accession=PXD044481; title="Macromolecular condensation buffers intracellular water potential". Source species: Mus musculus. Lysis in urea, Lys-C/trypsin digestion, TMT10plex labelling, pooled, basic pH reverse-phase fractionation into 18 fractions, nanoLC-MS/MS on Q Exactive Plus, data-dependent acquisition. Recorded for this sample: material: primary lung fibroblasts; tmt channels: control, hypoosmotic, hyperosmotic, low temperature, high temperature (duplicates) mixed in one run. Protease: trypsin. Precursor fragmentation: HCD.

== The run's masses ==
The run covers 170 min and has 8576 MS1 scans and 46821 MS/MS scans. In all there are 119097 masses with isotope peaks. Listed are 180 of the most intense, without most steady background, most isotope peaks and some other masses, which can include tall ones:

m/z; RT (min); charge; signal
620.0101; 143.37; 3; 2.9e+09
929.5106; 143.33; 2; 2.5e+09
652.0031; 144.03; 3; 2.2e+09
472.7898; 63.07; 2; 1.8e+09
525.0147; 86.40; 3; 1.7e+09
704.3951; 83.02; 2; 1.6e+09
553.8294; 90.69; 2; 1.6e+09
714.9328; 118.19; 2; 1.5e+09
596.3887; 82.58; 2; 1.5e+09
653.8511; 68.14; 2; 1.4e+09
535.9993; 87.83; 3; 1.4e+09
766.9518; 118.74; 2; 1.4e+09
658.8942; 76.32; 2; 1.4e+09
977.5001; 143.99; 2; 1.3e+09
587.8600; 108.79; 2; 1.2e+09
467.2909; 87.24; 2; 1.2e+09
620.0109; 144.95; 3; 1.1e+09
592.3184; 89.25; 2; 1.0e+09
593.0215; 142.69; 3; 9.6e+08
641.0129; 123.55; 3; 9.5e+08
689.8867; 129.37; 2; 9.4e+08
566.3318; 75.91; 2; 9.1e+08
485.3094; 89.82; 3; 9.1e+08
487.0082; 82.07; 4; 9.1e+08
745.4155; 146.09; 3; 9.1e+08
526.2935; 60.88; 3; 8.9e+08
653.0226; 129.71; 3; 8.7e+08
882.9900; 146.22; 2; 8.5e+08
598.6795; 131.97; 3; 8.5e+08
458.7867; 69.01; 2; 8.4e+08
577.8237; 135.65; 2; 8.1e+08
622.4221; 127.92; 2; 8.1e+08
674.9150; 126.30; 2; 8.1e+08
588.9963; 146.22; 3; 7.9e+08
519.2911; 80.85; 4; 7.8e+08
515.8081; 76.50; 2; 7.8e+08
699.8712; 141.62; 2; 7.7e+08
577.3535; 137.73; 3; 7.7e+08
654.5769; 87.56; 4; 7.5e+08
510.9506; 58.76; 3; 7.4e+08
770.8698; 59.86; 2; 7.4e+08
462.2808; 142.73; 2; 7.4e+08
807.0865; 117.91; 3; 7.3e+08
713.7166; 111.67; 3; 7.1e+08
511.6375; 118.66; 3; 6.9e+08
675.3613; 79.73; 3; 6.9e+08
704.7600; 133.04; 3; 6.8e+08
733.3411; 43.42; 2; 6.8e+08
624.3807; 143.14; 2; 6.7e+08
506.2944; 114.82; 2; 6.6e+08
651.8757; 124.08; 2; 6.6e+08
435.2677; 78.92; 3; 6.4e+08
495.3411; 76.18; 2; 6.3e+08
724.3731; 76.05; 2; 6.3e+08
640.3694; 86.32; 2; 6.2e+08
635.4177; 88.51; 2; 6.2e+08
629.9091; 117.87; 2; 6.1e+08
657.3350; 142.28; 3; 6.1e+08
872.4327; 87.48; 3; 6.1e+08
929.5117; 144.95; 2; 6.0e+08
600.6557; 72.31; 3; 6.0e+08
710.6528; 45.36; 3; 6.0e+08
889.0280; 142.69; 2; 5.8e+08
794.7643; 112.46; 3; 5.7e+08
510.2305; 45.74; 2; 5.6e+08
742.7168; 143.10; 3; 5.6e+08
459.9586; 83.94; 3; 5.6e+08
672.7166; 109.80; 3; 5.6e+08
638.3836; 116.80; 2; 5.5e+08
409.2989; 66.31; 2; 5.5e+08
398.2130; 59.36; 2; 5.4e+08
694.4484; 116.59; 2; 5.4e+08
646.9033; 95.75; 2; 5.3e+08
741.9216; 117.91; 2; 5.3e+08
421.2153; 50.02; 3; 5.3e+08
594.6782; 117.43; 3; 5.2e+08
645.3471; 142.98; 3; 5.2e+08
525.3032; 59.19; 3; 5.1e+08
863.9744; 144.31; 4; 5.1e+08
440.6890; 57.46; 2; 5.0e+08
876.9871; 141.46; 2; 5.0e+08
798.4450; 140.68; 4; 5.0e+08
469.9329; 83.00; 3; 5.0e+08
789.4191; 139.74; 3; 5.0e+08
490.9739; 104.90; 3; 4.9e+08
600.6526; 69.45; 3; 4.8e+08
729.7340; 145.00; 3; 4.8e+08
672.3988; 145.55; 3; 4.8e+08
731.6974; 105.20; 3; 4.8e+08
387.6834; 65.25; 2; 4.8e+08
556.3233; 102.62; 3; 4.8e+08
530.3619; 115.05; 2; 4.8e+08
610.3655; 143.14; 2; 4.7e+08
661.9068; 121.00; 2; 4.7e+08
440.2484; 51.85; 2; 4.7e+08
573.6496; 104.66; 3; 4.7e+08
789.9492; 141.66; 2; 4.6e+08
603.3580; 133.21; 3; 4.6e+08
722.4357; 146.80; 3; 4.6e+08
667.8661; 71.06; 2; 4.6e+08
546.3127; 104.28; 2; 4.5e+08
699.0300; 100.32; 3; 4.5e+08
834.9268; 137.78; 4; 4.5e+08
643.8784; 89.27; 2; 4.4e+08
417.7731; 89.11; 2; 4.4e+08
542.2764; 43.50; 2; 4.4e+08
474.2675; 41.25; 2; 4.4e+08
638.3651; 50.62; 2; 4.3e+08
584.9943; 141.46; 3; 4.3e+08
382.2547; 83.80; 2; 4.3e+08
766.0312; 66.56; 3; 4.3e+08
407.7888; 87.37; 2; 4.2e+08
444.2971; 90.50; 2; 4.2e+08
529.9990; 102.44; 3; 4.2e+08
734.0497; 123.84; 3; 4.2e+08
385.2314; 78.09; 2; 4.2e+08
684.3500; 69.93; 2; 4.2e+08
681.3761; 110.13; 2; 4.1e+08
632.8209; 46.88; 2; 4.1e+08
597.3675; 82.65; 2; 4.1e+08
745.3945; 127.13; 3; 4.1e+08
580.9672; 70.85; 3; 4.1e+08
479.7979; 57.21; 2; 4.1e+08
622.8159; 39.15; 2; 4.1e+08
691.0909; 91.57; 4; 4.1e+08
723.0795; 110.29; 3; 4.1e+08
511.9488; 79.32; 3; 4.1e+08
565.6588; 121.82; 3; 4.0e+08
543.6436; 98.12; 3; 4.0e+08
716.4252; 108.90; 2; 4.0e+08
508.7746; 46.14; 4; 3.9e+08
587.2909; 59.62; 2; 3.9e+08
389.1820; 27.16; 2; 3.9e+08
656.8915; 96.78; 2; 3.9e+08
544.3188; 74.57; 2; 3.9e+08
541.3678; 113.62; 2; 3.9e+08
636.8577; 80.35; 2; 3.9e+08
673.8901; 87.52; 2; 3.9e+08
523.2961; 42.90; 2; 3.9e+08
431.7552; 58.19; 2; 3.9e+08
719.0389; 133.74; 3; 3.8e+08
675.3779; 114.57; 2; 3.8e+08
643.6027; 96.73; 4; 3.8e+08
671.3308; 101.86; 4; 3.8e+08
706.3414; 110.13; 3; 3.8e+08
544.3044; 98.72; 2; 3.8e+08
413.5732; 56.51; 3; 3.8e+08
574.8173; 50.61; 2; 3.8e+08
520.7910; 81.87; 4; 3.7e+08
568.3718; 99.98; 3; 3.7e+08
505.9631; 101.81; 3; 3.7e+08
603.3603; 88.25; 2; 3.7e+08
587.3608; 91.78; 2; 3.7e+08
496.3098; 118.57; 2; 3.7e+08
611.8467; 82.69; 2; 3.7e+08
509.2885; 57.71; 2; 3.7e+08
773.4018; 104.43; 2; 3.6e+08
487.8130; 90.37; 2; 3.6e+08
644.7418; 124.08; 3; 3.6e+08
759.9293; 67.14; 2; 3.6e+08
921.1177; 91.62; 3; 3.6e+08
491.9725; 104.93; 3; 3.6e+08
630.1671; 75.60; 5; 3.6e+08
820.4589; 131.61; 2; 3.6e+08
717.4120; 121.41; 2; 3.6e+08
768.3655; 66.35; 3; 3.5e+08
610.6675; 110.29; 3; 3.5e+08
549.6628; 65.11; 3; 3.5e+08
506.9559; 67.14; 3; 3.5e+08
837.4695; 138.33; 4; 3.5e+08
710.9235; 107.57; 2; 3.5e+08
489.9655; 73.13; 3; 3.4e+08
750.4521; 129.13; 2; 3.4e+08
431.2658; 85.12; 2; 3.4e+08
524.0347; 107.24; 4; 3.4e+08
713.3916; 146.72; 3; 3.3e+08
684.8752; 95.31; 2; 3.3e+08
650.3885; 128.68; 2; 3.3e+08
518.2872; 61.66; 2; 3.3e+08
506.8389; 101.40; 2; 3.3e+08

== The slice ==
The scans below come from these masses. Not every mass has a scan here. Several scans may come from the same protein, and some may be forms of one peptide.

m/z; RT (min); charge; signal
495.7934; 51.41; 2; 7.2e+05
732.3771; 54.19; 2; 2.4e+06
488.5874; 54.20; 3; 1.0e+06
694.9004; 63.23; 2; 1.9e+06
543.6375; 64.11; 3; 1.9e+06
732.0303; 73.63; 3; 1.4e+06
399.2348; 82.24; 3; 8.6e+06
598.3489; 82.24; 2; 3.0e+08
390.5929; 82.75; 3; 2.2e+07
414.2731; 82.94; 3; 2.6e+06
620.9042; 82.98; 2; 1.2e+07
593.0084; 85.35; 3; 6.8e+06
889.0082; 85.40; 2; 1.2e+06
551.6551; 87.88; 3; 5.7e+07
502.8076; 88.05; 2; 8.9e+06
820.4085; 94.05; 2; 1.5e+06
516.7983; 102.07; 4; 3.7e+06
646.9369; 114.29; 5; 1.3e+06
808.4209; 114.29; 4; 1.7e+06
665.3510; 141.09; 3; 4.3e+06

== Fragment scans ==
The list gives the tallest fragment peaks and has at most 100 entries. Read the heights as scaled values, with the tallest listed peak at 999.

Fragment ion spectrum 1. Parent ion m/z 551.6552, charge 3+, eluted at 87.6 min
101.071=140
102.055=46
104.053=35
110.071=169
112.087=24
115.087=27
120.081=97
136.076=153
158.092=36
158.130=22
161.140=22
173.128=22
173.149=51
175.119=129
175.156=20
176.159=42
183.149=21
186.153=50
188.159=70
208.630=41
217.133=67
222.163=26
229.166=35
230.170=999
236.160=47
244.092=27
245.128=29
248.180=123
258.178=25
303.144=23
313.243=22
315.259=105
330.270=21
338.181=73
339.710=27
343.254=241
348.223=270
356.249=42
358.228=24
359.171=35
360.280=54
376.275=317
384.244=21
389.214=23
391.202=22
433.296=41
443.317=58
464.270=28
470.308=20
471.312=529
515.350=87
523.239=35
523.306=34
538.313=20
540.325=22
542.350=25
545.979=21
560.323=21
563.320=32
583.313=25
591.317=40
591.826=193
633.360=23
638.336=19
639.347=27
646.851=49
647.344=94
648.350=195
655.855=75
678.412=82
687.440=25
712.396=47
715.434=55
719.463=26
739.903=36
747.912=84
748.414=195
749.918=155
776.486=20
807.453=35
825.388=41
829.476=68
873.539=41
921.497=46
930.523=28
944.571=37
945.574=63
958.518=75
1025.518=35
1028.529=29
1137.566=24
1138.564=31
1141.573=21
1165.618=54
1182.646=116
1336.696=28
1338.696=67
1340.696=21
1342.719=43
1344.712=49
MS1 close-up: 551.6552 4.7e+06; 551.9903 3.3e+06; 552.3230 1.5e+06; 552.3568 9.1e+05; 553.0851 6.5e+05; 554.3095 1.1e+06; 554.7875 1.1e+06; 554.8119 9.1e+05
Candidate: [TMT6plex]-LQPFNEYRK[TMT6plex]
Confidence in the match: 99%
Fragment assignments: 230.170 tag ion | 471.312 b2 | 376.275 y1 | 348.223 y3++ | 343.254 b1 | 591.826 y7++ | 136.076 immonium Y | 101.071 immonium Q | 1182.646 y7 | 315.259 a1 | 120.081 immonium F | 647.344 y8-NH3++ | 515.350 y2-NH3 | 678.412 y3-NH3 | 958.518 b6 | 655.855 y8++ | 829.476 b5 | 217.133 int PF-CO | 443.317 a2 | 715.434 b4 | 1165.618 y7-NH3 | 646.851 y8-H2O++ | 102.055 immonium E | 921.497 y5-NH3 | 807.453 y4-NH3 | 359.171 int PFN | 245.128 int PF | 930.523 a6 | 244.092 int NE | 639.347 b8++ | 339.710 y3-NH3++ | 258.178 y2-NH3++ | 687.440 a4 | 583.313 y7-NH3++ | 112.087 immonium R-NH3 | 545.979 precursor-NH3+++

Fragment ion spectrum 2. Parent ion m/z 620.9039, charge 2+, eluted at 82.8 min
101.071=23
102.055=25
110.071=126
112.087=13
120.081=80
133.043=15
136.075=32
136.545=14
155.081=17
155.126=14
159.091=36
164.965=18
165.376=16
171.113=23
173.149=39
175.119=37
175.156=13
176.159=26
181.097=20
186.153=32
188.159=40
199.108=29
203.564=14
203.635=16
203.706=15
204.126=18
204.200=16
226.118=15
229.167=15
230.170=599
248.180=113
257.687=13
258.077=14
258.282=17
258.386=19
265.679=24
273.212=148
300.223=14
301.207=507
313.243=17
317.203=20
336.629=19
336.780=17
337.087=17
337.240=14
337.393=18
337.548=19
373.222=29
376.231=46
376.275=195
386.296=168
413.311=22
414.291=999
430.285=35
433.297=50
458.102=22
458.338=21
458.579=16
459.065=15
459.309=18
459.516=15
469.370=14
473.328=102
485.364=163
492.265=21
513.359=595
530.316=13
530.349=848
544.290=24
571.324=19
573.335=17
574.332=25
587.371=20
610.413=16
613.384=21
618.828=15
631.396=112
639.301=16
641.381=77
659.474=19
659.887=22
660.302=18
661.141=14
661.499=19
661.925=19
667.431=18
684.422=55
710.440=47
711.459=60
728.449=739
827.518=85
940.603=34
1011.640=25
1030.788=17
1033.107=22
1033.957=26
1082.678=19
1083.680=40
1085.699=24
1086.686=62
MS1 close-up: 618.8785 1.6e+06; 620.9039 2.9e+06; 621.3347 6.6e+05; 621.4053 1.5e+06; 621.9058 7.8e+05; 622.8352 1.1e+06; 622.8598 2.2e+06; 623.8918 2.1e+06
Candidate: [TMT6plex]-ALVPTPGK[TMT6plex]
Confidence in the match: 99%
Fragment assignments: 414.291 b2 | 530.349 y3 | 728.449 y5 | 230.170 tag ion | 513.359 b3 | 301.207 b1 | 376.275 y1 | 386.296 a2 | 485.364 a3 | 273.212 a1 | 631.396 y4 | 827.518 y6 | 711.459 b5 | 433.297 y2 | 710.440 y5-H2O | 940.603 y7 | 199.108 int PT | 171.113 int PT-CO | 613.384 y4-H2O | 181.097 int PT-H2O | 155.081 int PG | 610.413 b4

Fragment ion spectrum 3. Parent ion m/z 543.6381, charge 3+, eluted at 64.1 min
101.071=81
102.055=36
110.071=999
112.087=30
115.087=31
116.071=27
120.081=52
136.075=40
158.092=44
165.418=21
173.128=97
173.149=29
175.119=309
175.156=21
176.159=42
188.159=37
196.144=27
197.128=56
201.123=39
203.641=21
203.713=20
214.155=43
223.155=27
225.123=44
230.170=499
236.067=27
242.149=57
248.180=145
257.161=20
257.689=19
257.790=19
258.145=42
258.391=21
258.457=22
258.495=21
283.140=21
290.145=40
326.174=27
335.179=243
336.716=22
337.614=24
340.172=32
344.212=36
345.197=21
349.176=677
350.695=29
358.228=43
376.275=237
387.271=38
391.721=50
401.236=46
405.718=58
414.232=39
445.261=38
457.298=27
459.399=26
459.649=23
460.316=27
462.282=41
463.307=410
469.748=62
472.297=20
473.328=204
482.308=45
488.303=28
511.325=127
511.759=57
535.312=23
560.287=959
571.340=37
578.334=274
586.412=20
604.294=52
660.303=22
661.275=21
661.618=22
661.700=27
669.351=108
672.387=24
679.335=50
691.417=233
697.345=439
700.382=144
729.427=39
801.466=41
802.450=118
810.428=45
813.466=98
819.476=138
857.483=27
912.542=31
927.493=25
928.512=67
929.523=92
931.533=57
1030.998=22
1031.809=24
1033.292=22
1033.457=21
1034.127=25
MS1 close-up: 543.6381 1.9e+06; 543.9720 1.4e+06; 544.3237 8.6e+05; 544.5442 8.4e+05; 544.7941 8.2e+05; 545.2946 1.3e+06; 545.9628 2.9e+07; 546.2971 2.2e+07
Candidate: [TMT6plex]-NTDHIQLDSK[TMT6plex]
Confidence in the match: 99%
Fragment assignments: 110.071 immonium H | 560.287 b3 | 349.176 b4++ | 230.170 tag ion | 697.345 b4 | 463.307 y2 | 578.334 y3 | 376.275 y1 | 691.417 y4 | 819.476 y5 | 802.450 y5-NH3 | 669.351 a4 | 101.071 immonium Q | 469.748 b6++ | 405.718 b5++ | 242.149 int IQ | 679.335 b4-H2O | 401.236 y5-H2O++ | 810.428 b5 | 214.155 int IQ-CO | 801.466 y5-H2O | 445.261 b2 | 344.212 b1 | 340.172 b4-H2O++ | 223.155 y2-H2O++ | 535.312 y7++

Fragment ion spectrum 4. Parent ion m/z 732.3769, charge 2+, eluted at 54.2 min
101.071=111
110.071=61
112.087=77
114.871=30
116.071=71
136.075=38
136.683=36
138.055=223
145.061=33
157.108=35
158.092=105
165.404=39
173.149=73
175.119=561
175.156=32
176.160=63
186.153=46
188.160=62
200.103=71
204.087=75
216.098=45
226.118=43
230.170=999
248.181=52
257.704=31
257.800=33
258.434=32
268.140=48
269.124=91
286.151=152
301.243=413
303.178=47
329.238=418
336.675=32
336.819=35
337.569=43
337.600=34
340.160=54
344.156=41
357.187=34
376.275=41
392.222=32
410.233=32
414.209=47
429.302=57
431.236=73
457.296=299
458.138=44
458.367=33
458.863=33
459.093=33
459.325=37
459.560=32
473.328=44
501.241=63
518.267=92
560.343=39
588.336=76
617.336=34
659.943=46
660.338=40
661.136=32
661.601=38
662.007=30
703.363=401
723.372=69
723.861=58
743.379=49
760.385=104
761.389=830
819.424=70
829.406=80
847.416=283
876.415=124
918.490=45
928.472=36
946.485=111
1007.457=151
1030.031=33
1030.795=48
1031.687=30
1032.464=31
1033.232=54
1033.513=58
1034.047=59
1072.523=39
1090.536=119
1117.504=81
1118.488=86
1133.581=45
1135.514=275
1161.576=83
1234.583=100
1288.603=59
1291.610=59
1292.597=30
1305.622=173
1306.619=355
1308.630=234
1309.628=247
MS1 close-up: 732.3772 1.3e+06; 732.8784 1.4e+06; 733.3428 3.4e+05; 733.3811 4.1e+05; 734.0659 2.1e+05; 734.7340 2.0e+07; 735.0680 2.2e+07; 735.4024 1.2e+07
Candidate: [TMT6plex]-VQMDGSVSGAQR
Confidence in the match: 99%
Fragment assignments: 230.170 tag ion | 761.389 y8 | 175.119 y1 | 329.238 b1 | 301.243 a1 | 703.363 b4 | 457.296 b2 | 847.416 b6 | 1135.514 y11 | 286.151 y2-NH3 | 1007.457 y10 | 876.415 y9 | 1090.536 b9 | 101.071 immonium Q | 946.485 b7 | 158.092 y1-NH3 | 760.385 b5 | 518.267 y5 | 1118.488 y11-NH3 | 1161.576 b10 | 1117.504 y11-H2O | 829.406 b6-H2O | 112.087 immonium R-NH3 | 588.336 b3 | 431.236 y4 | 200.103 int AQ | 819.424 a6 | 723.372 precursor-H2O++ | 501.241 y5-NH3 | 723.861 precursor-NH3++ | 1033.513 b8 | 429.302 a2 | 743.379 y8-H2O | 303.178 y2 | 414.209 y4-NH3 | 918.490 a7 | 1133.581 a10 | 216.098 int SGA | 344.156 int SGAQ | 560.343 a3 | 1072.523 b9-H2O | 928.472 b7-H2O | 157.108 y1-H2O | 617.336 y6 | 357.187 y3-NH3 | 145.061 int GS

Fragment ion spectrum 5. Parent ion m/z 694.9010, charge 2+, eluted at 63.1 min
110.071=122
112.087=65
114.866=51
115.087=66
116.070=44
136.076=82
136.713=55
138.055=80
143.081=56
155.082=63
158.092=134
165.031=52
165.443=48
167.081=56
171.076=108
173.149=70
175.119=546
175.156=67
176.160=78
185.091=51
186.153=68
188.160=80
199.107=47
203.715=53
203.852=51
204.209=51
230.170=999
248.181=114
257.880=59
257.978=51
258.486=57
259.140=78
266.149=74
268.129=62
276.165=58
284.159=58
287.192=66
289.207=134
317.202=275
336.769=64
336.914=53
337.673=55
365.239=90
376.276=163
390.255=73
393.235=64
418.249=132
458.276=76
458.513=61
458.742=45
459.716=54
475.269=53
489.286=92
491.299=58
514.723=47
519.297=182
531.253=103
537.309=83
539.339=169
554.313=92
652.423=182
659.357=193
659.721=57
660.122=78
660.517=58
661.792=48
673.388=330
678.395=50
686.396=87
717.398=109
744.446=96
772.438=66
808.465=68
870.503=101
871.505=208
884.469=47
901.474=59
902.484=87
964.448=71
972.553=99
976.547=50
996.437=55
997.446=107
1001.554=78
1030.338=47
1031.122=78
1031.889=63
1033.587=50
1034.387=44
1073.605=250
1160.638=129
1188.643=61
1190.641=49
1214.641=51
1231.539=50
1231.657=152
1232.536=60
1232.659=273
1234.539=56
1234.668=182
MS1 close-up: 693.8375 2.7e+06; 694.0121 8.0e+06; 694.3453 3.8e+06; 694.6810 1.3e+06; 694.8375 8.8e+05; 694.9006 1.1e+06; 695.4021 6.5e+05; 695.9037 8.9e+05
Candidate: [TMT6plex]-STTPTPSVITR
Confidence in the match: 99%
Fragment assignments: 230.170 tag ion | 175.119 y1 | 317.202 b1 | 519.297 b3 | 289.207 a1 | 158.092 y1-NH3 | 418.249 b2 | 717.398 b5 | 870.503 y8 | 259.140 y2-NH3 | 266.149 int PSV-H2O | 390.255 a2 | 112.087 immonium R-NH3 | 901.474 b7 | 491.299 a3 | 284.159 int PSV | 276.165 y2

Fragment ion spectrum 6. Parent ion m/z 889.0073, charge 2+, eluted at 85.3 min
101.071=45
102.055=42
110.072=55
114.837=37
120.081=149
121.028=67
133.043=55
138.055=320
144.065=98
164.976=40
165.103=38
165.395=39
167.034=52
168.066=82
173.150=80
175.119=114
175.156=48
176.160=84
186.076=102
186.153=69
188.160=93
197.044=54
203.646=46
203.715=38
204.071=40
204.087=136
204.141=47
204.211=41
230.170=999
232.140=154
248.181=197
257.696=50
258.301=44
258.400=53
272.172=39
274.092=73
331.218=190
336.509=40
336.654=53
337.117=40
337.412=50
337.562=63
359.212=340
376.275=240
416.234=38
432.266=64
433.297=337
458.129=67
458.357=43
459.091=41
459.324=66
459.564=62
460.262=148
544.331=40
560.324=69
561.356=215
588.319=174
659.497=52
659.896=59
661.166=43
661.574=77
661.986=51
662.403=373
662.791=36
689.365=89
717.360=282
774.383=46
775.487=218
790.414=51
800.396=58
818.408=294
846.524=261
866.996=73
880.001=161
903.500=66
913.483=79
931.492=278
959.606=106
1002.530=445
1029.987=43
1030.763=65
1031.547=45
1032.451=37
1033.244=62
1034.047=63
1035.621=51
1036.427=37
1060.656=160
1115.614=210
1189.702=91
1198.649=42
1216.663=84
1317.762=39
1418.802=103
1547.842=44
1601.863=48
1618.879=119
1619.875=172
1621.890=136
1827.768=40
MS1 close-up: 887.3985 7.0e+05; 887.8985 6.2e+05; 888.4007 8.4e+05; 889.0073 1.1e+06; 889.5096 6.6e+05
Candidate: [TMT6plex]-ETQETLALTQGK[TMT6plex]
Confidence in the match: 99%
Fragment assignments: 230.170 tag ion | 1002.530 b7 | 662.403 y4 | 359.212 b1 | 433.297 y2 | 818.408 b5 | 717.360 b4 | 931.492 b6 | 846.524 y6 | 376.275 y1 | 775.487 y5 | 561.356 y3 | 1115.614 b8 | 331.218 a1 | 588.319 b3 | 880.001 precursor-H2O++ | 1060.656 y8 | 460.262 b2 | 959.606 y7 | 1418.802 y11 | 1189.702 y9 | 689.365 a4 | 1216.663 b9 | 913.483 b6-H2O | 560.324 a3 | 903.500 a6 | 432.266 a2 | 800.396 b5-H2O | 790.414 a5 | 101.071 immonium Q | 102.055 immonium E | 1198.649 b9-H2O | 544.331 y3-NH3 | 1317.762 y10

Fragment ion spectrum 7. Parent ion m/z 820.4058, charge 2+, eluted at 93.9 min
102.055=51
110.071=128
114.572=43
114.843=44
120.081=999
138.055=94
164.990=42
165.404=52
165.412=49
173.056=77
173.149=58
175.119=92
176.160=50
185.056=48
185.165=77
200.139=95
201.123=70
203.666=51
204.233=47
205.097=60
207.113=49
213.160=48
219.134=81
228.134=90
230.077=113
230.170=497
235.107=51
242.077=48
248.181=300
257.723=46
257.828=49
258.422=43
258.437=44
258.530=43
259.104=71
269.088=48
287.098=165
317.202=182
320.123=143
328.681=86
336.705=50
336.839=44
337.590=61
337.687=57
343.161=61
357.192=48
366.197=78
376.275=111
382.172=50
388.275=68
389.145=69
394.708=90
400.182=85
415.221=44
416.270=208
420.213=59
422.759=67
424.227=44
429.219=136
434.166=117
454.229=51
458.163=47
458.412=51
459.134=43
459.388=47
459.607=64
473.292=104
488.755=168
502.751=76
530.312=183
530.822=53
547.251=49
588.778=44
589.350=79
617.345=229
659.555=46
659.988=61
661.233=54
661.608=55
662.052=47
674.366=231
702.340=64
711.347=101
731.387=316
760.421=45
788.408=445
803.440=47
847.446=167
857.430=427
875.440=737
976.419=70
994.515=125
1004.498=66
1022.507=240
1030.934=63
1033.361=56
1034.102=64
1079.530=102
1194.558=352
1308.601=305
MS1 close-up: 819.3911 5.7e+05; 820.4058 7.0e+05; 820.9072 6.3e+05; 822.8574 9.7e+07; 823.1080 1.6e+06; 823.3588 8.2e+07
Candidate: [TMT6plex]-SVGGSGGGSFGDNLVT
Confidence in the match: 99%
Fragment assignments: 120.081 immonium F | 875.440 b9 | 230.170 tag ion | 788.408 b8 | 857.430 b9-H2O | 1194.558 b12 | 731.387 b7 | 1308.601 b13 | 1022.507 b10 | 674.366 b6 | 617.345 b5 | 416.270 b2 | 530.312 b4 | 317.202 b1 | 847.446 a9 | 287.098 int GDN | 320.123 int FGD | 994.515 a10 | 434.166 int FGDN | 230.077 int DN | 473.292 b3 | 1079.530 b11 | 200.139 int NL-CO | 228.134 int NL | 400.182 int GDNL | 219.134 y2 | 589.350 a5 | 173.056 int GD | 185.165 int LV-CO | 259.104 int GGSG | 201.123 y2-H2O | 388.275 a2 | 1004.498 b10-H2O | 343.161 int DNL | 205.097 int FG | 102.055 y1-H2O | 235.107 int SF | 207.113 int SF-CO | 213.160 int LV

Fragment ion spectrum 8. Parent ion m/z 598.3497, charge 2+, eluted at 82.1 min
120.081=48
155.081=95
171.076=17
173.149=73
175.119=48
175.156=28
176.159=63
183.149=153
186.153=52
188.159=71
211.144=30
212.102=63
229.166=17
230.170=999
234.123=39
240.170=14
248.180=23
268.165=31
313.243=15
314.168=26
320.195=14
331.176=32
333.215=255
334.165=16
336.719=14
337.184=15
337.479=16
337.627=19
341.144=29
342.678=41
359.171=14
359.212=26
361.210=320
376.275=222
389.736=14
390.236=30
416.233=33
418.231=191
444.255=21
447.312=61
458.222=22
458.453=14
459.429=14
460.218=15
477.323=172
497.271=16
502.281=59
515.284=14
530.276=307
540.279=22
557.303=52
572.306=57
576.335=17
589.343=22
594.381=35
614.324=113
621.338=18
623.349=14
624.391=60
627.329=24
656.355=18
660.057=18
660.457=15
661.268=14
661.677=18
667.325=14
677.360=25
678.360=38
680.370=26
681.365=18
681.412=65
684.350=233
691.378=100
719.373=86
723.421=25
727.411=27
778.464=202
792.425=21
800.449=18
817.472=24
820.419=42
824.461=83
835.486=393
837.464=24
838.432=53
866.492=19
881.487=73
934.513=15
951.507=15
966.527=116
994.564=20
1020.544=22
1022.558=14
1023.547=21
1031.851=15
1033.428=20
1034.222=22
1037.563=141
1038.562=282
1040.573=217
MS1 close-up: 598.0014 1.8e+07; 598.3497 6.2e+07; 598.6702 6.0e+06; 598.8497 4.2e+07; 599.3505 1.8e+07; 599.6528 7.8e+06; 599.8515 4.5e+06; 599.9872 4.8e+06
Candidate: [TMT6plex]-MGPGFTK[TMT6plex]
Confidence in the match: 99%
Fragment assignments: 230.170 tag ion | 835.486 y6 | 361.210 b1 | 333.215 a1 | 376.275 y1 | 778.464 y5 | 418.231 b2 | 477.323 y2 | 691.378 a5 | 719.373 b5 | 681.412 y4 | 212.102 int GPG | 624.391 y3 | 572.306 b4 | 120.081 immonium F | 820.419 b6 | 390.236 a2 | 817.472 y6-H2O | 589.343 precursor-H2O++ | 792.425 a6 | 497.271 b3-H2O | 359.171 int GPGF | 389.736 y5++ | 515.284 b3

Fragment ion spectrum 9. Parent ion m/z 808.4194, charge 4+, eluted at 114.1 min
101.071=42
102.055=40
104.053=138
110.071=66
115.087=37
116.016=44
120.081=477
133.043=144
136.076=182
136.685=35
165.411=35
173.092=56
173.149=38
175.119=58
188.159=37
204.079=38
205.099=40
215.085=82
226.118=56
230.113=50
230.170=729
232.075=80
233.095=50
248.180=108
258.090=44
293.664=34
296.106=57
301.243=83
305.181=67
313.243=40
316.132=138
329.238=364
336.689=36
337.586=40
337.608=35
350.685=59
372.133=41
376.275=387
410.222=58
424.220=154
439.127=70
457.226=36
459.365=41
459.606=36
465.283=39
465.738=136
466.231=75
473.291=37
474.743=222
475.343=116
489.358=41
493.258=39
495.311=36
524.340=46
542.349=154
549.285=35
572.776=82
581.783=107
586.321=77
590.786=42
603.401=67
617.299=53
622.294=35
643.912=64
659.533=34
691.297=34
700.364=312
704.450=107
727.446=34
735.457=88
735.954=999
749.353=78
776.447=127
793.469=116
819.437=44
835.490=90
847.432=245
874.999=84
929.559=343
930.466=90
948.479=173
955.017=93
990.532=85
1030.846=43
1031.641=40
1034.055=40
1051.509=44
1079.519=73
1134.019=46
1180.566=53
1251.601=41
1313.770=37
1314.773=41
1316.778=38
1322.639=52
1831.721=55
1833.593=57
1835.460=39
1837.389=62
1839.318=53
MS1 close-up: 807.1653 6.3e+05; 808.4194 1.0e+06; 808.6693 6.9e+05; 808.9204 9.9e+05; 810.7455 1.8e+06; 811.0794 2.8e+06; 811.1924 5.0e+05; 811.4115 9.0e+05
Candidate: [TMT6plex]-VPC[Carbamidomethyl]NFTMTAAC[Carbamidomethyl]YDPSK[TMT6plex]PQTQVK[TMT6plex]
Confidence in the match: 99%
Fragment assignments: 735.954 y9++ | 230.170 tag ion | 120.081 immonium F | 376.275 y1 | 329.238 b1 | 929.559 y6 | 700.364 b4 | 847.432 b5 | 136.076 immonium Y | 948.479 b6 | 542.349 int PSK[TMT6plex] | 133.043 immonium C(cam) | 104.053 immonium M | 793.469 y10++ | 475.343 y2 | 704.450 y4 | 955.017 y12++ | 930.466 b6-H2O | 990.532 y13++ | 874.999 y11++ | 301.243 a1 | 215.085 int TM-H2O | 232.075 int AC[Carbamidomethyl] | 586.321 b3 | 1079.519 b7 | 439.127 int C[Carbamidomethyl]YD | 603.401 y3 | 643.912 y7++ | 226.118 int PQ | 173.092 int TA | 1180.566 b8 | 1322.639 b10 | 233.095 int TM | 230.113 int QT | 524.340 int PSK[TMT6plex]-H2O | 258.090 int PC[Carbamidomethyl] | 819.437 a5 | 101.071 immonium Q | 1251.601 b9 | 372.133 int PC[Carbamidomethyl]N | 205.099 int TM-CO | 465.283 y6++ | 204.079 int AC[Carbamidomethyl]-CO | 727.446 y9-NH3++

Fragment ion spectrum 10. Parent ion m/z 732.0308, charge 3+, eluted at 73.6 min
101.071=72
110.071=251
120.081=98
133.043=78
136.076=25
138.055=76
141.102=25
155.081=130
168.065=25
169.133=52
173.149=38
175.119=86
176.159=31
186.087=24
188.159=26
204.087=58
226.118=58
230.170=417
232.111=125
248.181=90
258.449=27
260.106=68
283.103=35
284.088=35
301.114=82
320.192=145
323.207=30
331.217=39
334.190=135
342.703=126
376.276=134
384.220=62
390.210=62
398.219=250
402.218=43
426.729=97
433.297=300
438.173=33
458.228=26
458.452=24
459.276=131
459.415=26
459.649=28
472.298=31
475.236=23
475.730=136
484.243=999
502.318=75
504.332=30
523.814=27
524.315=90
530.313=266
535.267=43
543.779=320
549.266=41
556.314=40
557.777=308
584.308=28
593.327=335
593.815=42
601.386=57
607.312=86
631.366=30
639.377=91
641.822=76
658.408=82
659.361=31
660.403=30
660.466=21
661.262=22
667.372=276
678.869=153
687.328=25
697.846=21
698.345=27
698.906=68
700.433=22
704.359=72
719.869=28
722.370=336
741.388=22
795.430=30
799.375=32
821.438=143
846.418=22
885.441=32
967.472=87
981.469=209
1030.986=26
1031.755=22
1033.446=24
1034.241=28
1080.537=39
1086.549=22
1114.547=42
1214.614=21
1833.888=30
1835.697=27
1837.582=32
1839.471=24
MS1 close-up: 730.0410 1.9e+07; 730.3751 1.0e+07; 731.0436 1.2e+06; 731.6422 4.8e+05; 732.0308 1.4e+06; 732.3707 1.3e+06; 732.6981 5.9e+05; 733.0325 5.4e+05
Candidate: [TMT6plex]-TQAHQGDFVC[Carbamidomethyl]VEC[Carbamidomethyl]GK[TMT6plex]
Confidence in the match: 99%
Fragment assignments: 484.243 b7++ | 230.170 tag ion | 722.370 y4 | 593.327 y3 | 557.777 b8++ | 433.297 y2 | 667.372 b4 | 530.313 b3 | 110.071 immonium H | 398.219 b5++ | 981.469 y6 | 821.438 y5 | 475.730 b7-NH3++ | 334.190 b4++ | 376.276 y1 | 459.276 b2 | 232.111 int VC[Carbamidomethyl]-CO | 120.081 immonium F | 426.729 b6++ | 639.377 a4 | 967.472 b7 | 607.312 b9++ | 301.114 int QGD | 133.043 immonium C(cam) | 502.318 a3 | 101.071 immonium Q | 704.359 y4-H2O | 260.106 int VC[Carbamidomethyl] | 402.218 y5-H2O++ | 1114.547 b8 | 549.266 b8-NH3++ | 331.217 b1 | 1080.537 y7 | 438.173 int HQGD | 795.430 b5 | 687.328 b10++ | 186.087 int QG | 475.236 b7-H2O++ | 1086.549 a8

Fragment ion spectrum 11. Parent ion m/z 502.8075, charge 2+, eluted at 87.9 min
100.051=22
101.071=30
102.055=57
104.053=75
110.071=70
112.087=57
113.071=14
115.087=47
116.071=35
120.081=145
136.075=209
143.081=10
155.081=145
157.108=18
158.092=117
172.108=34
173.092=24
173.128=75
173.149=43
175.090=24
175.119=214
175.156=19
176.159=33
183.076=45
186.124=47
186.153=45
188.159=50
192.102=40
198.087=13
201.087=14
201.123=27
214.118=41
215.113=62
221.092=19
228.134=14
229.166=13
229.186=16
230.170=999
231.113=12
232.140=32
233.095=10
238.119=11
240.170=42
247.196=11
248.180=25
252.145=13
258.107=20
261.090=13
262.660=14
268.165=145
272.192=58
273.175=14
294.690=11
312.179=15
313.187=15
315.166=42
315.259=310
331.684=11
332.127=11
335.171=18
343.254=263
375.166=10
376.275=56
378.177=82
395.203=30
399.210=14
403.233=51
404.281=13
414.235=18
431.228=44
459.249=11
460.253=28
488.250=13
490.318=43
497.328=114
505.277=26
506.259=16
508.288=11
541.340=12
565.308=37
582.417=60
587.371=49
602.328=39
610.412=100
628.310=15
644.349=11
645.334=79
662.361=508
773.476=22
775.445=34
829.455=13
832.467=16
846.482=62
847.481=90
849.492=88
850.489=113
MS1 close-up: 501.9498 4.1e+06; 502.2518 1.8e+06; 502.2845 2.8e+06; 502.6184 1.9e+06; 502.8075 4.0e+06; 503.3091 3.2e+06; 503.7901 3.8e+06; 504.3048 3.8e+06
Candidate: [TMT6plex]-IPGIYGR
Confidence in the match: 99%
Fragment assignments: 230.170 tag ion | 662.361 y6 | 315.259 a1 | 343.254 b1 | 175.119 y1 | 136.075 immonium Y | 268.165 int PGI | 158.092 y1-NH3 | 497.328 b3 | 610.412 b4 | 378.177 y3-NH3 | 645.334 y6-NH3 | 215.113 y2-NH3 | 582.417 a4 | 112.087 immonium R-NH3 | 431.228 int PGIY | 565.308 y5 | 232.140 y2 | 395.203 y3 | 773.476 b5 | 157.108 y1-H2O | 488.250 int PGIYG | 508.288 y4 | 331.684 y6++

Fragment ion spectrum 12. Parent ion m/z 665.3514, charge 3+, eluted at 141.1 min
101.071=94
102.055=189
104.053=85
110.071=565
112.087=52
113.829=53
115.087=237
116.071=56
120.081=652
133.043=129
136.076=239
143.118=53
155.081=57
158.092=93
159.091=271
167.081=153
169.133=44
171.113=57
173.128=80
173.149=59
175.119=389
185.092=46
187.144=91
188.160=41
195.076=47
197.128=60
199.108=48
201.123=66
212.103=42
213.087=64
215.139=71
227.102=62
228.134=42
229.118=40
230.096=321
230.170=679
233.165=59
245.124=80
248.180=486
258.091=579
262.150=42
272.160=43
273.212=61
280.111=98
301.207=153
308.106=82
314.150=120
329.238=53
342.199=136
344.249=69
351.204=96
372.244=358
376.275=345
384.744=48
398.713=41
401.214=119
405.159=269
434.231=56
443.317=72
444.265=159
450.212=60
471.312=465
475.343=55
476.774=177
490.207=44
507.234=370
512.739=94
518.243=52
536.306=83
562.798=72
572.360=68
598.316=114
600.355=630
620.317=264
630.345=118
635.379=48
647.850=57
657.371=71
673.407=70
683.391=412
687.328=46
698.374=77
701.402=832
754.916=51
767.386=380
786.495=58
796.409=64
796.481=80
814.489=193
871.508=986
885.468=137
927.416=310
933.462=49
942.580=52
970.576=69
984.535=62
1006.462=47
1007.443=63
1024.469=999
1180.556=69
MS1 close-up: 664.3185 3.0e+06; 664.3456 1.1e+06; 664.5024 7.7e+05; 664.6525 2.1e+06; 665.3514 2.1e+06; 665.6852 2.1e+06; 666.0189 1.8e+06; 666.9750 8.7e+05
Candidate: [TMT6plex]-AAVETLGVPC[Carbamidomethyl]FLGGMSR
Confidence in the match: 99%
Fragment assignments: 1024.469 y9 | 871.508 b7 | 701.402 b5 | 230.170 tag ion | 120.081 immonium F | 600.355 b4 | 258.091 int PC[Carbamidomethyl] | 471.312 b3 | 683.391 b5-H2O | 175.119 y1 | 767.386 y7 | 507.234 y5 | 372.244 b2 | 230.096 int PC[Carbamidomethyl]-CO | 927.416 y8 | 405.159 int PC[Carbamidomethyl]F | 620.317 y6 | 814.489 b6 | 102.055 immonium E | 301.207 b1 | 133.043 immonium C(cam) | 280.111 int C[Carbamidomethyl]F-CO | 512.739 y9++ | 158.092 y1-NH3 | 187.144 int TL-CO | 104.053 immonium M | 308.106 int C[Carbamidomethyl]F | 245.124 y2-NH3 | 796.481 b6-H2O | 443.317 a3 | 215.139 int TL | 673.407 a5 | 970.576 b8 | 1180.556 y11 | 344.249 a2 | 572.360 a4 | 201.123 int VE-CO | 1007.443 y9-NH3 | 273.212 a1 | 197.128 int VP | 450.212 y4 | 786.495 a6 | 171.113 int AV | 143.118 int AV-CO | 112.087 immonium R-NH3 | 942.580 a8 | 518.243 int PC[Carbamidomethyl]FL | 1006.462 y9-H2O | 490.207 y5-NH3 | 169.133 int VP-CO | 272.160 int TLG | 228.134 int LGG | 262.150 y2 | 229.118 int VE

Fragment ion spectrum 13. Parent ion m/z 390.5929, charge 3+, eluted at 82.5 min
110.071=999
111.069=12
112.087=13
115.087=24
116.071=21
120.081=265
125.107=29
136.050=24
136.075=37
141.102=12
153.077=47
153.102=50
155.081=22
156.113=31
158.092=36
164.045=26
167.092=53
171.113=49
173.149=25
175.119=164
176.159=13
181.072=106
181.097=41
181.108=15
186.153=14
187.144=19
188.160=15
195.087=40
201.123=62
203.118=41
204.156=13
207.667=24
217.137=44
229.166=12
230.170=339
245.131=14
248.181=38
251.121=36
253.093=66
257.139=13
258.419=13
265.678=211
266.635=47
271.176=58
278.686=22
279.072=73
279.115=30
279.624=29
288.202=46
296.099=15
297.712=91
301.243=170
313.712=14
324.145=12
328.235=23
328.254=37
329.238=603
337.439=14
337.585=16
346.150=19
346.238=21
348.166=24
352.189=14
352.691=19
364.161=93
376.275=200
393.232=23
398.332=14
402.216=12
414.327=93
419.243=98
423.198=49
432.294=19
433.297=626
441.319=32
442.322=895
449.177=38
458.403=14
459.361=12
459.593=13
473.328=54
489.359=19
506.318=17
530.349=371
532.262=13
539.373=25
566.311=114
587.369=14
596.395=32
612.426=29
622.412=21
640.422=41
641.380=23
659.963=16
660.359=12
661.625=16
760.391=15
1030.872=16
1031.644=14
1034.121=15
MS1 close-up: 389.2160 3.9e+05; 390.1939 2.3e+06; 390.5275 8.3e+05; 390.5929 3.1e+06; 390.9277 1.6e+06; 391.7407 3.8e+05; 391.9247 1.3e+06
Candidate: [TMT6plex]-VIPTPGK[TMT6plex]
Confidence in the match: 80%
Alternative assignments: [TMT6plex]-VLPTPGK[TMT6plex], 15%
Fragment assignments under the best match: 442.322 b2 | 433.297 y2 | 329.238 b1 | 530.349 y3 | 230.170 tag ion | 265.678 y3++ | 376.275 y1 | 301.243 a1 | 414.327 a2 | 640.422 b4 | 612.426 a4 | 539.373 b3 | 155.081 int PG | 622.412 b4-H2O

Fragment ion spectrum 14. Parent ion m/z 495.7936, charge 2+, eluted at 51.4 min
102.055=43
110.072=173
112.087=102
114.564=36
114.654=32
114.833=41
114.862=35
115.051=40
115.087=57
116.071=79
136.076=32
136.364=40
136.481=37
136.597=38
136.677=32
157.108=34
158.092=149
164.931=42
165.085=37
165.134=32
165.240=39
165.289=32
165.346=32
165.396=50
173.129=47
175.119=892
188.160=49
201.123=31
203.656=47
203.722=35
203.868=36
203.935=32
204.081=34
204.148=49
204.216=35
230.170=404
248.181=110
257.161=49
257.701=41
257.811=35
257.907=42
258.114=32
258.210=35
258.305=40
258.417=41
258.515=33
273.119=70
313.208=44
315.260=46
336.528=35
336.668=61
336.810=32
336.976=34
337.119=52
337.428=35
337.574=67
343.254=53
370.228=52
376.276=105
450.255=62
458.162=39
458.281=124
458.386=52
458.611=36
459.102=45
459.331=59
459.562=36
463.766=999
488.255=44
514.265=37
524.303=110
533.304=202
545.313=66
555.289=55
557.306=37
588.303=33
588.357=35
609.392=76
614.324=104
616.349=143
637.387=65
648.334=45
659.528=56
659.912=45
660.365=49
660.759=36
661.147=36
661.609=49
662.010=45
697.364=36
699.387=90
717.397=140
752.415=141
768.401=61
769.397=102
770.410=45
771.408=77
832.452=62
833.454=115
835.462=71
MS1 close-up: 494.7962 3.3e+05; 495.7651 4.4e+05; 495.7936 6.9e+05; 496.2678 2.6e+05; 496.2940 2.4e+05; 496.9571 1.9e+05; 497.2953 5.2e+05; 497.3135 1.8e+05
Candidate: [TMT6plex]-LDSATVR
Confidence in the match: 98%
Fragment assignments: 175.119 y1 | 230.170 tag ion | 533.304 y5 | 158.092 y1-NH3 | 616.349 b4 | 717.397 b5 | 458.281 b2 | 112.087 immonium R-NH3 | 699.387 b5-H2O | 545.313 b3 | 343.254 b1 | 257.161 y2-NH3 | 315.260 a1 | 648.334 y6 | 588.357 a4 | 157.108 y1-H2O

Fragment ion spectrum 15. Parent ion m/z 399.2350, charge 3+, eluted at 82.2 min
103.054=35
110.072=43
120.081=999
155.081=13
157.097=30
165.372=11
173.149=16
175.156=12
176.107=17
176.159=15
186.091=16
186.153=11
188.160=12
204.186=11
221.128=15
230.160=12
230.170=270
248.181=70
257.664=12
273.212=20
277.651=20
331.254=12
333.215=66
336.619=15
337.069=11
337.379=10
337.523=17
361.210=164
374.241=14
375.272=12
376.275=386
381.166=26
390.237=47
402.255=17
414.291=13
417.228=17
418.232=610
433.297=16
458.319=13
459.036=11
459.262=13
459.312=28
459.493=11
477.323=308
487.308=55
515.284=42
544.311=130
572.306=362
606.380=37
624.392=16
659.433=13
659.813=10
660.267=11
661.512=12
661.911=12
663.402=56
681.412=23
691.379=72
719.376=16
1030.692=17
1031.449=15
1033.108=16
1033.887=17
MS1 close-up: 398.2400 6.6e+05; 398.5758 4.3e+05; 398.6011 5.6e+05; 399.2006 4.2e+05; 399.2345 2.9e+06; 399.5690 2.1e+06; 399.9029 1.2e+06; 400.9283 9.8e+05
Same neutral mass as scan 8, at another charge and at about the same time. Recurring here: scan 8's b2, b3, b4, b5, y1, y2, y3 and y4.
Candidate: [TMT6plex]-MGPGFTK[TMT6plex]
Confidence in the match: 99%
Fragment assignments: 120.081 immonium F | 418.232 b2 | 376.275 y1 | 572.306 b4 | 477.323 y2 | 230.170 tag ion | 361.210 b1 | 544.311 a4 | 691.379 a5 | 333.215 a1 | 663.402 y4-H2O | 390.237 a2 | 515.284 b3 | 606.380 y3-H2O | 459.312 y2-H2O | 681.412 y4 | 719.376 b5 | 624.392 y3 | 155.081 int GP | 230.160 y2-H2O++

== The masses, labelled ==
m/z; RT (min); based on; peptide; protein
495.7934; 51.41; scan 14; [TMT6plex]-LDSATVR; Ppfia1
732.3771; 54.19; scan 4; [TMT6plex]-VQMDGSVSGAQR; Ppfia1
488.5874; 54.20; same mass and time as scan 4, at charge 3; [TMT6plex]-VQMDGSVSGAQR; Ppfia1
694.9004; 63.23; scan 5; [TMT6plex]-STTPTPSVITR; Znf516
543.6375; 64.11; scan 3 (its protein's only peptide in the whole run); [TMT6plex]-NTDHIQLDSK[TMT6plex]; Rab43 (rests on one peptide)
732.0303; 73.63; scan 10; [TMT6plex]-TQAHQGDFVC[Carbamidomethyl]VEC[Carbamidomethyl]GK[TMT6plex]; Znf516
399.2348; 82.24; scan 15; [TMT6plex]-MGPGFTK[TMT6plex]; Ptgs1
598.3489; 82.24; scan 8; [TMT6plex]-MGPGFTK[TMT6plex]; Ptgs1
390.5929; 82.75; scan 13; [TMT6plex]-VIPTPGK[TMT6plex] (I or L uncertain); Ncl (or a close relative)
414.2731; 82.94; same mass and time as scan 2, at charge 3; [TMT6plex]-ALVPTPGK[TMT6plex]; Ncl
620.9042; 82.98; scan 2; [TMT6plex]-ALVPTPGK[TMT6plex]; Ncl
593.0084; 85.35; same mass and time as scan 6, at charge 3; [TMT6plex]-ETQETLALTQGK[TMT6plex]; Ppfia1
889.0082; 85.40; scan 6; [TMT6plex]-ETQETLALTQGK[TMT6plex]; Ppfia1
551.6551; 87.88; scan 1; [TMT6plex]-LQPFNEYRK[TMT6plex]; Ptgs1
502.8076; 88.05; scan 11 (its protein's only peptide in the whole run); [TMT6plex]-IPGIYGR; Smc4 (rests on one peptide)
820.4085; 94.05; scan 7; [TMT6plex]-SVGGSGGGSFGDNLVT; Lmna
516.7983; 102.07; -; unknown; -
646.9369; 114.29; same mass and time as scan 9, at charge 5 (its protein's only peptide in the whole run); [TMT6plex]-VPC[Carbamidomethyl]NFTMTAAC[Carbamidomethyl]YDPSK[TMT6plex]PQTQVK[TMT6plex]; Dbr1 (rests on one peptide)
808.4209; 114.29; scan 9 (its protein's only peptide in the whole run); [TMT6plex]-VPC[Carbamidomethyl]NFTMTAAC[Carbamidomethyl]YDPSK[TMT6plex]PQTQVK[TMT6plex]; Dbr1 (rests on one peptide)
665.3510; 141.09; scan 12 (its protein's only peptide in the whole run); [TMT6plex]-AAVETLGVPC[Carbamidomethyl]FLGGMSR; Ilvbl (rests on one peptide)

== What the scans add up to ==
- Scans 1, 8 and 15: 2 peptides of Prostaglandin G/H synthase 1 (Ptgs1, P22437). These scans cover residues 218-224 and 462-470 of its 602 residues.
- Scans 2 and 13: 2 peptides of Nucleolin (Ncl, P09405). These scans cover residues 103-109 and 117-124 of its 707 residues. 1 of the peptides could also come from a close relative.
- Scans 4, 6 and 14: 3 peptides of Liprin-alpha 1 (Ppfia1, B8QI33). These scans cover residues 56-67 and 1245-1263 of its 1267 residues.
- Scans 5 and 10: 2 peptides of Zinc finger protein 516 (Znf516, Q7TSH3). These scans cover residues 921-931 and 1085-1099 of its 1157 residues.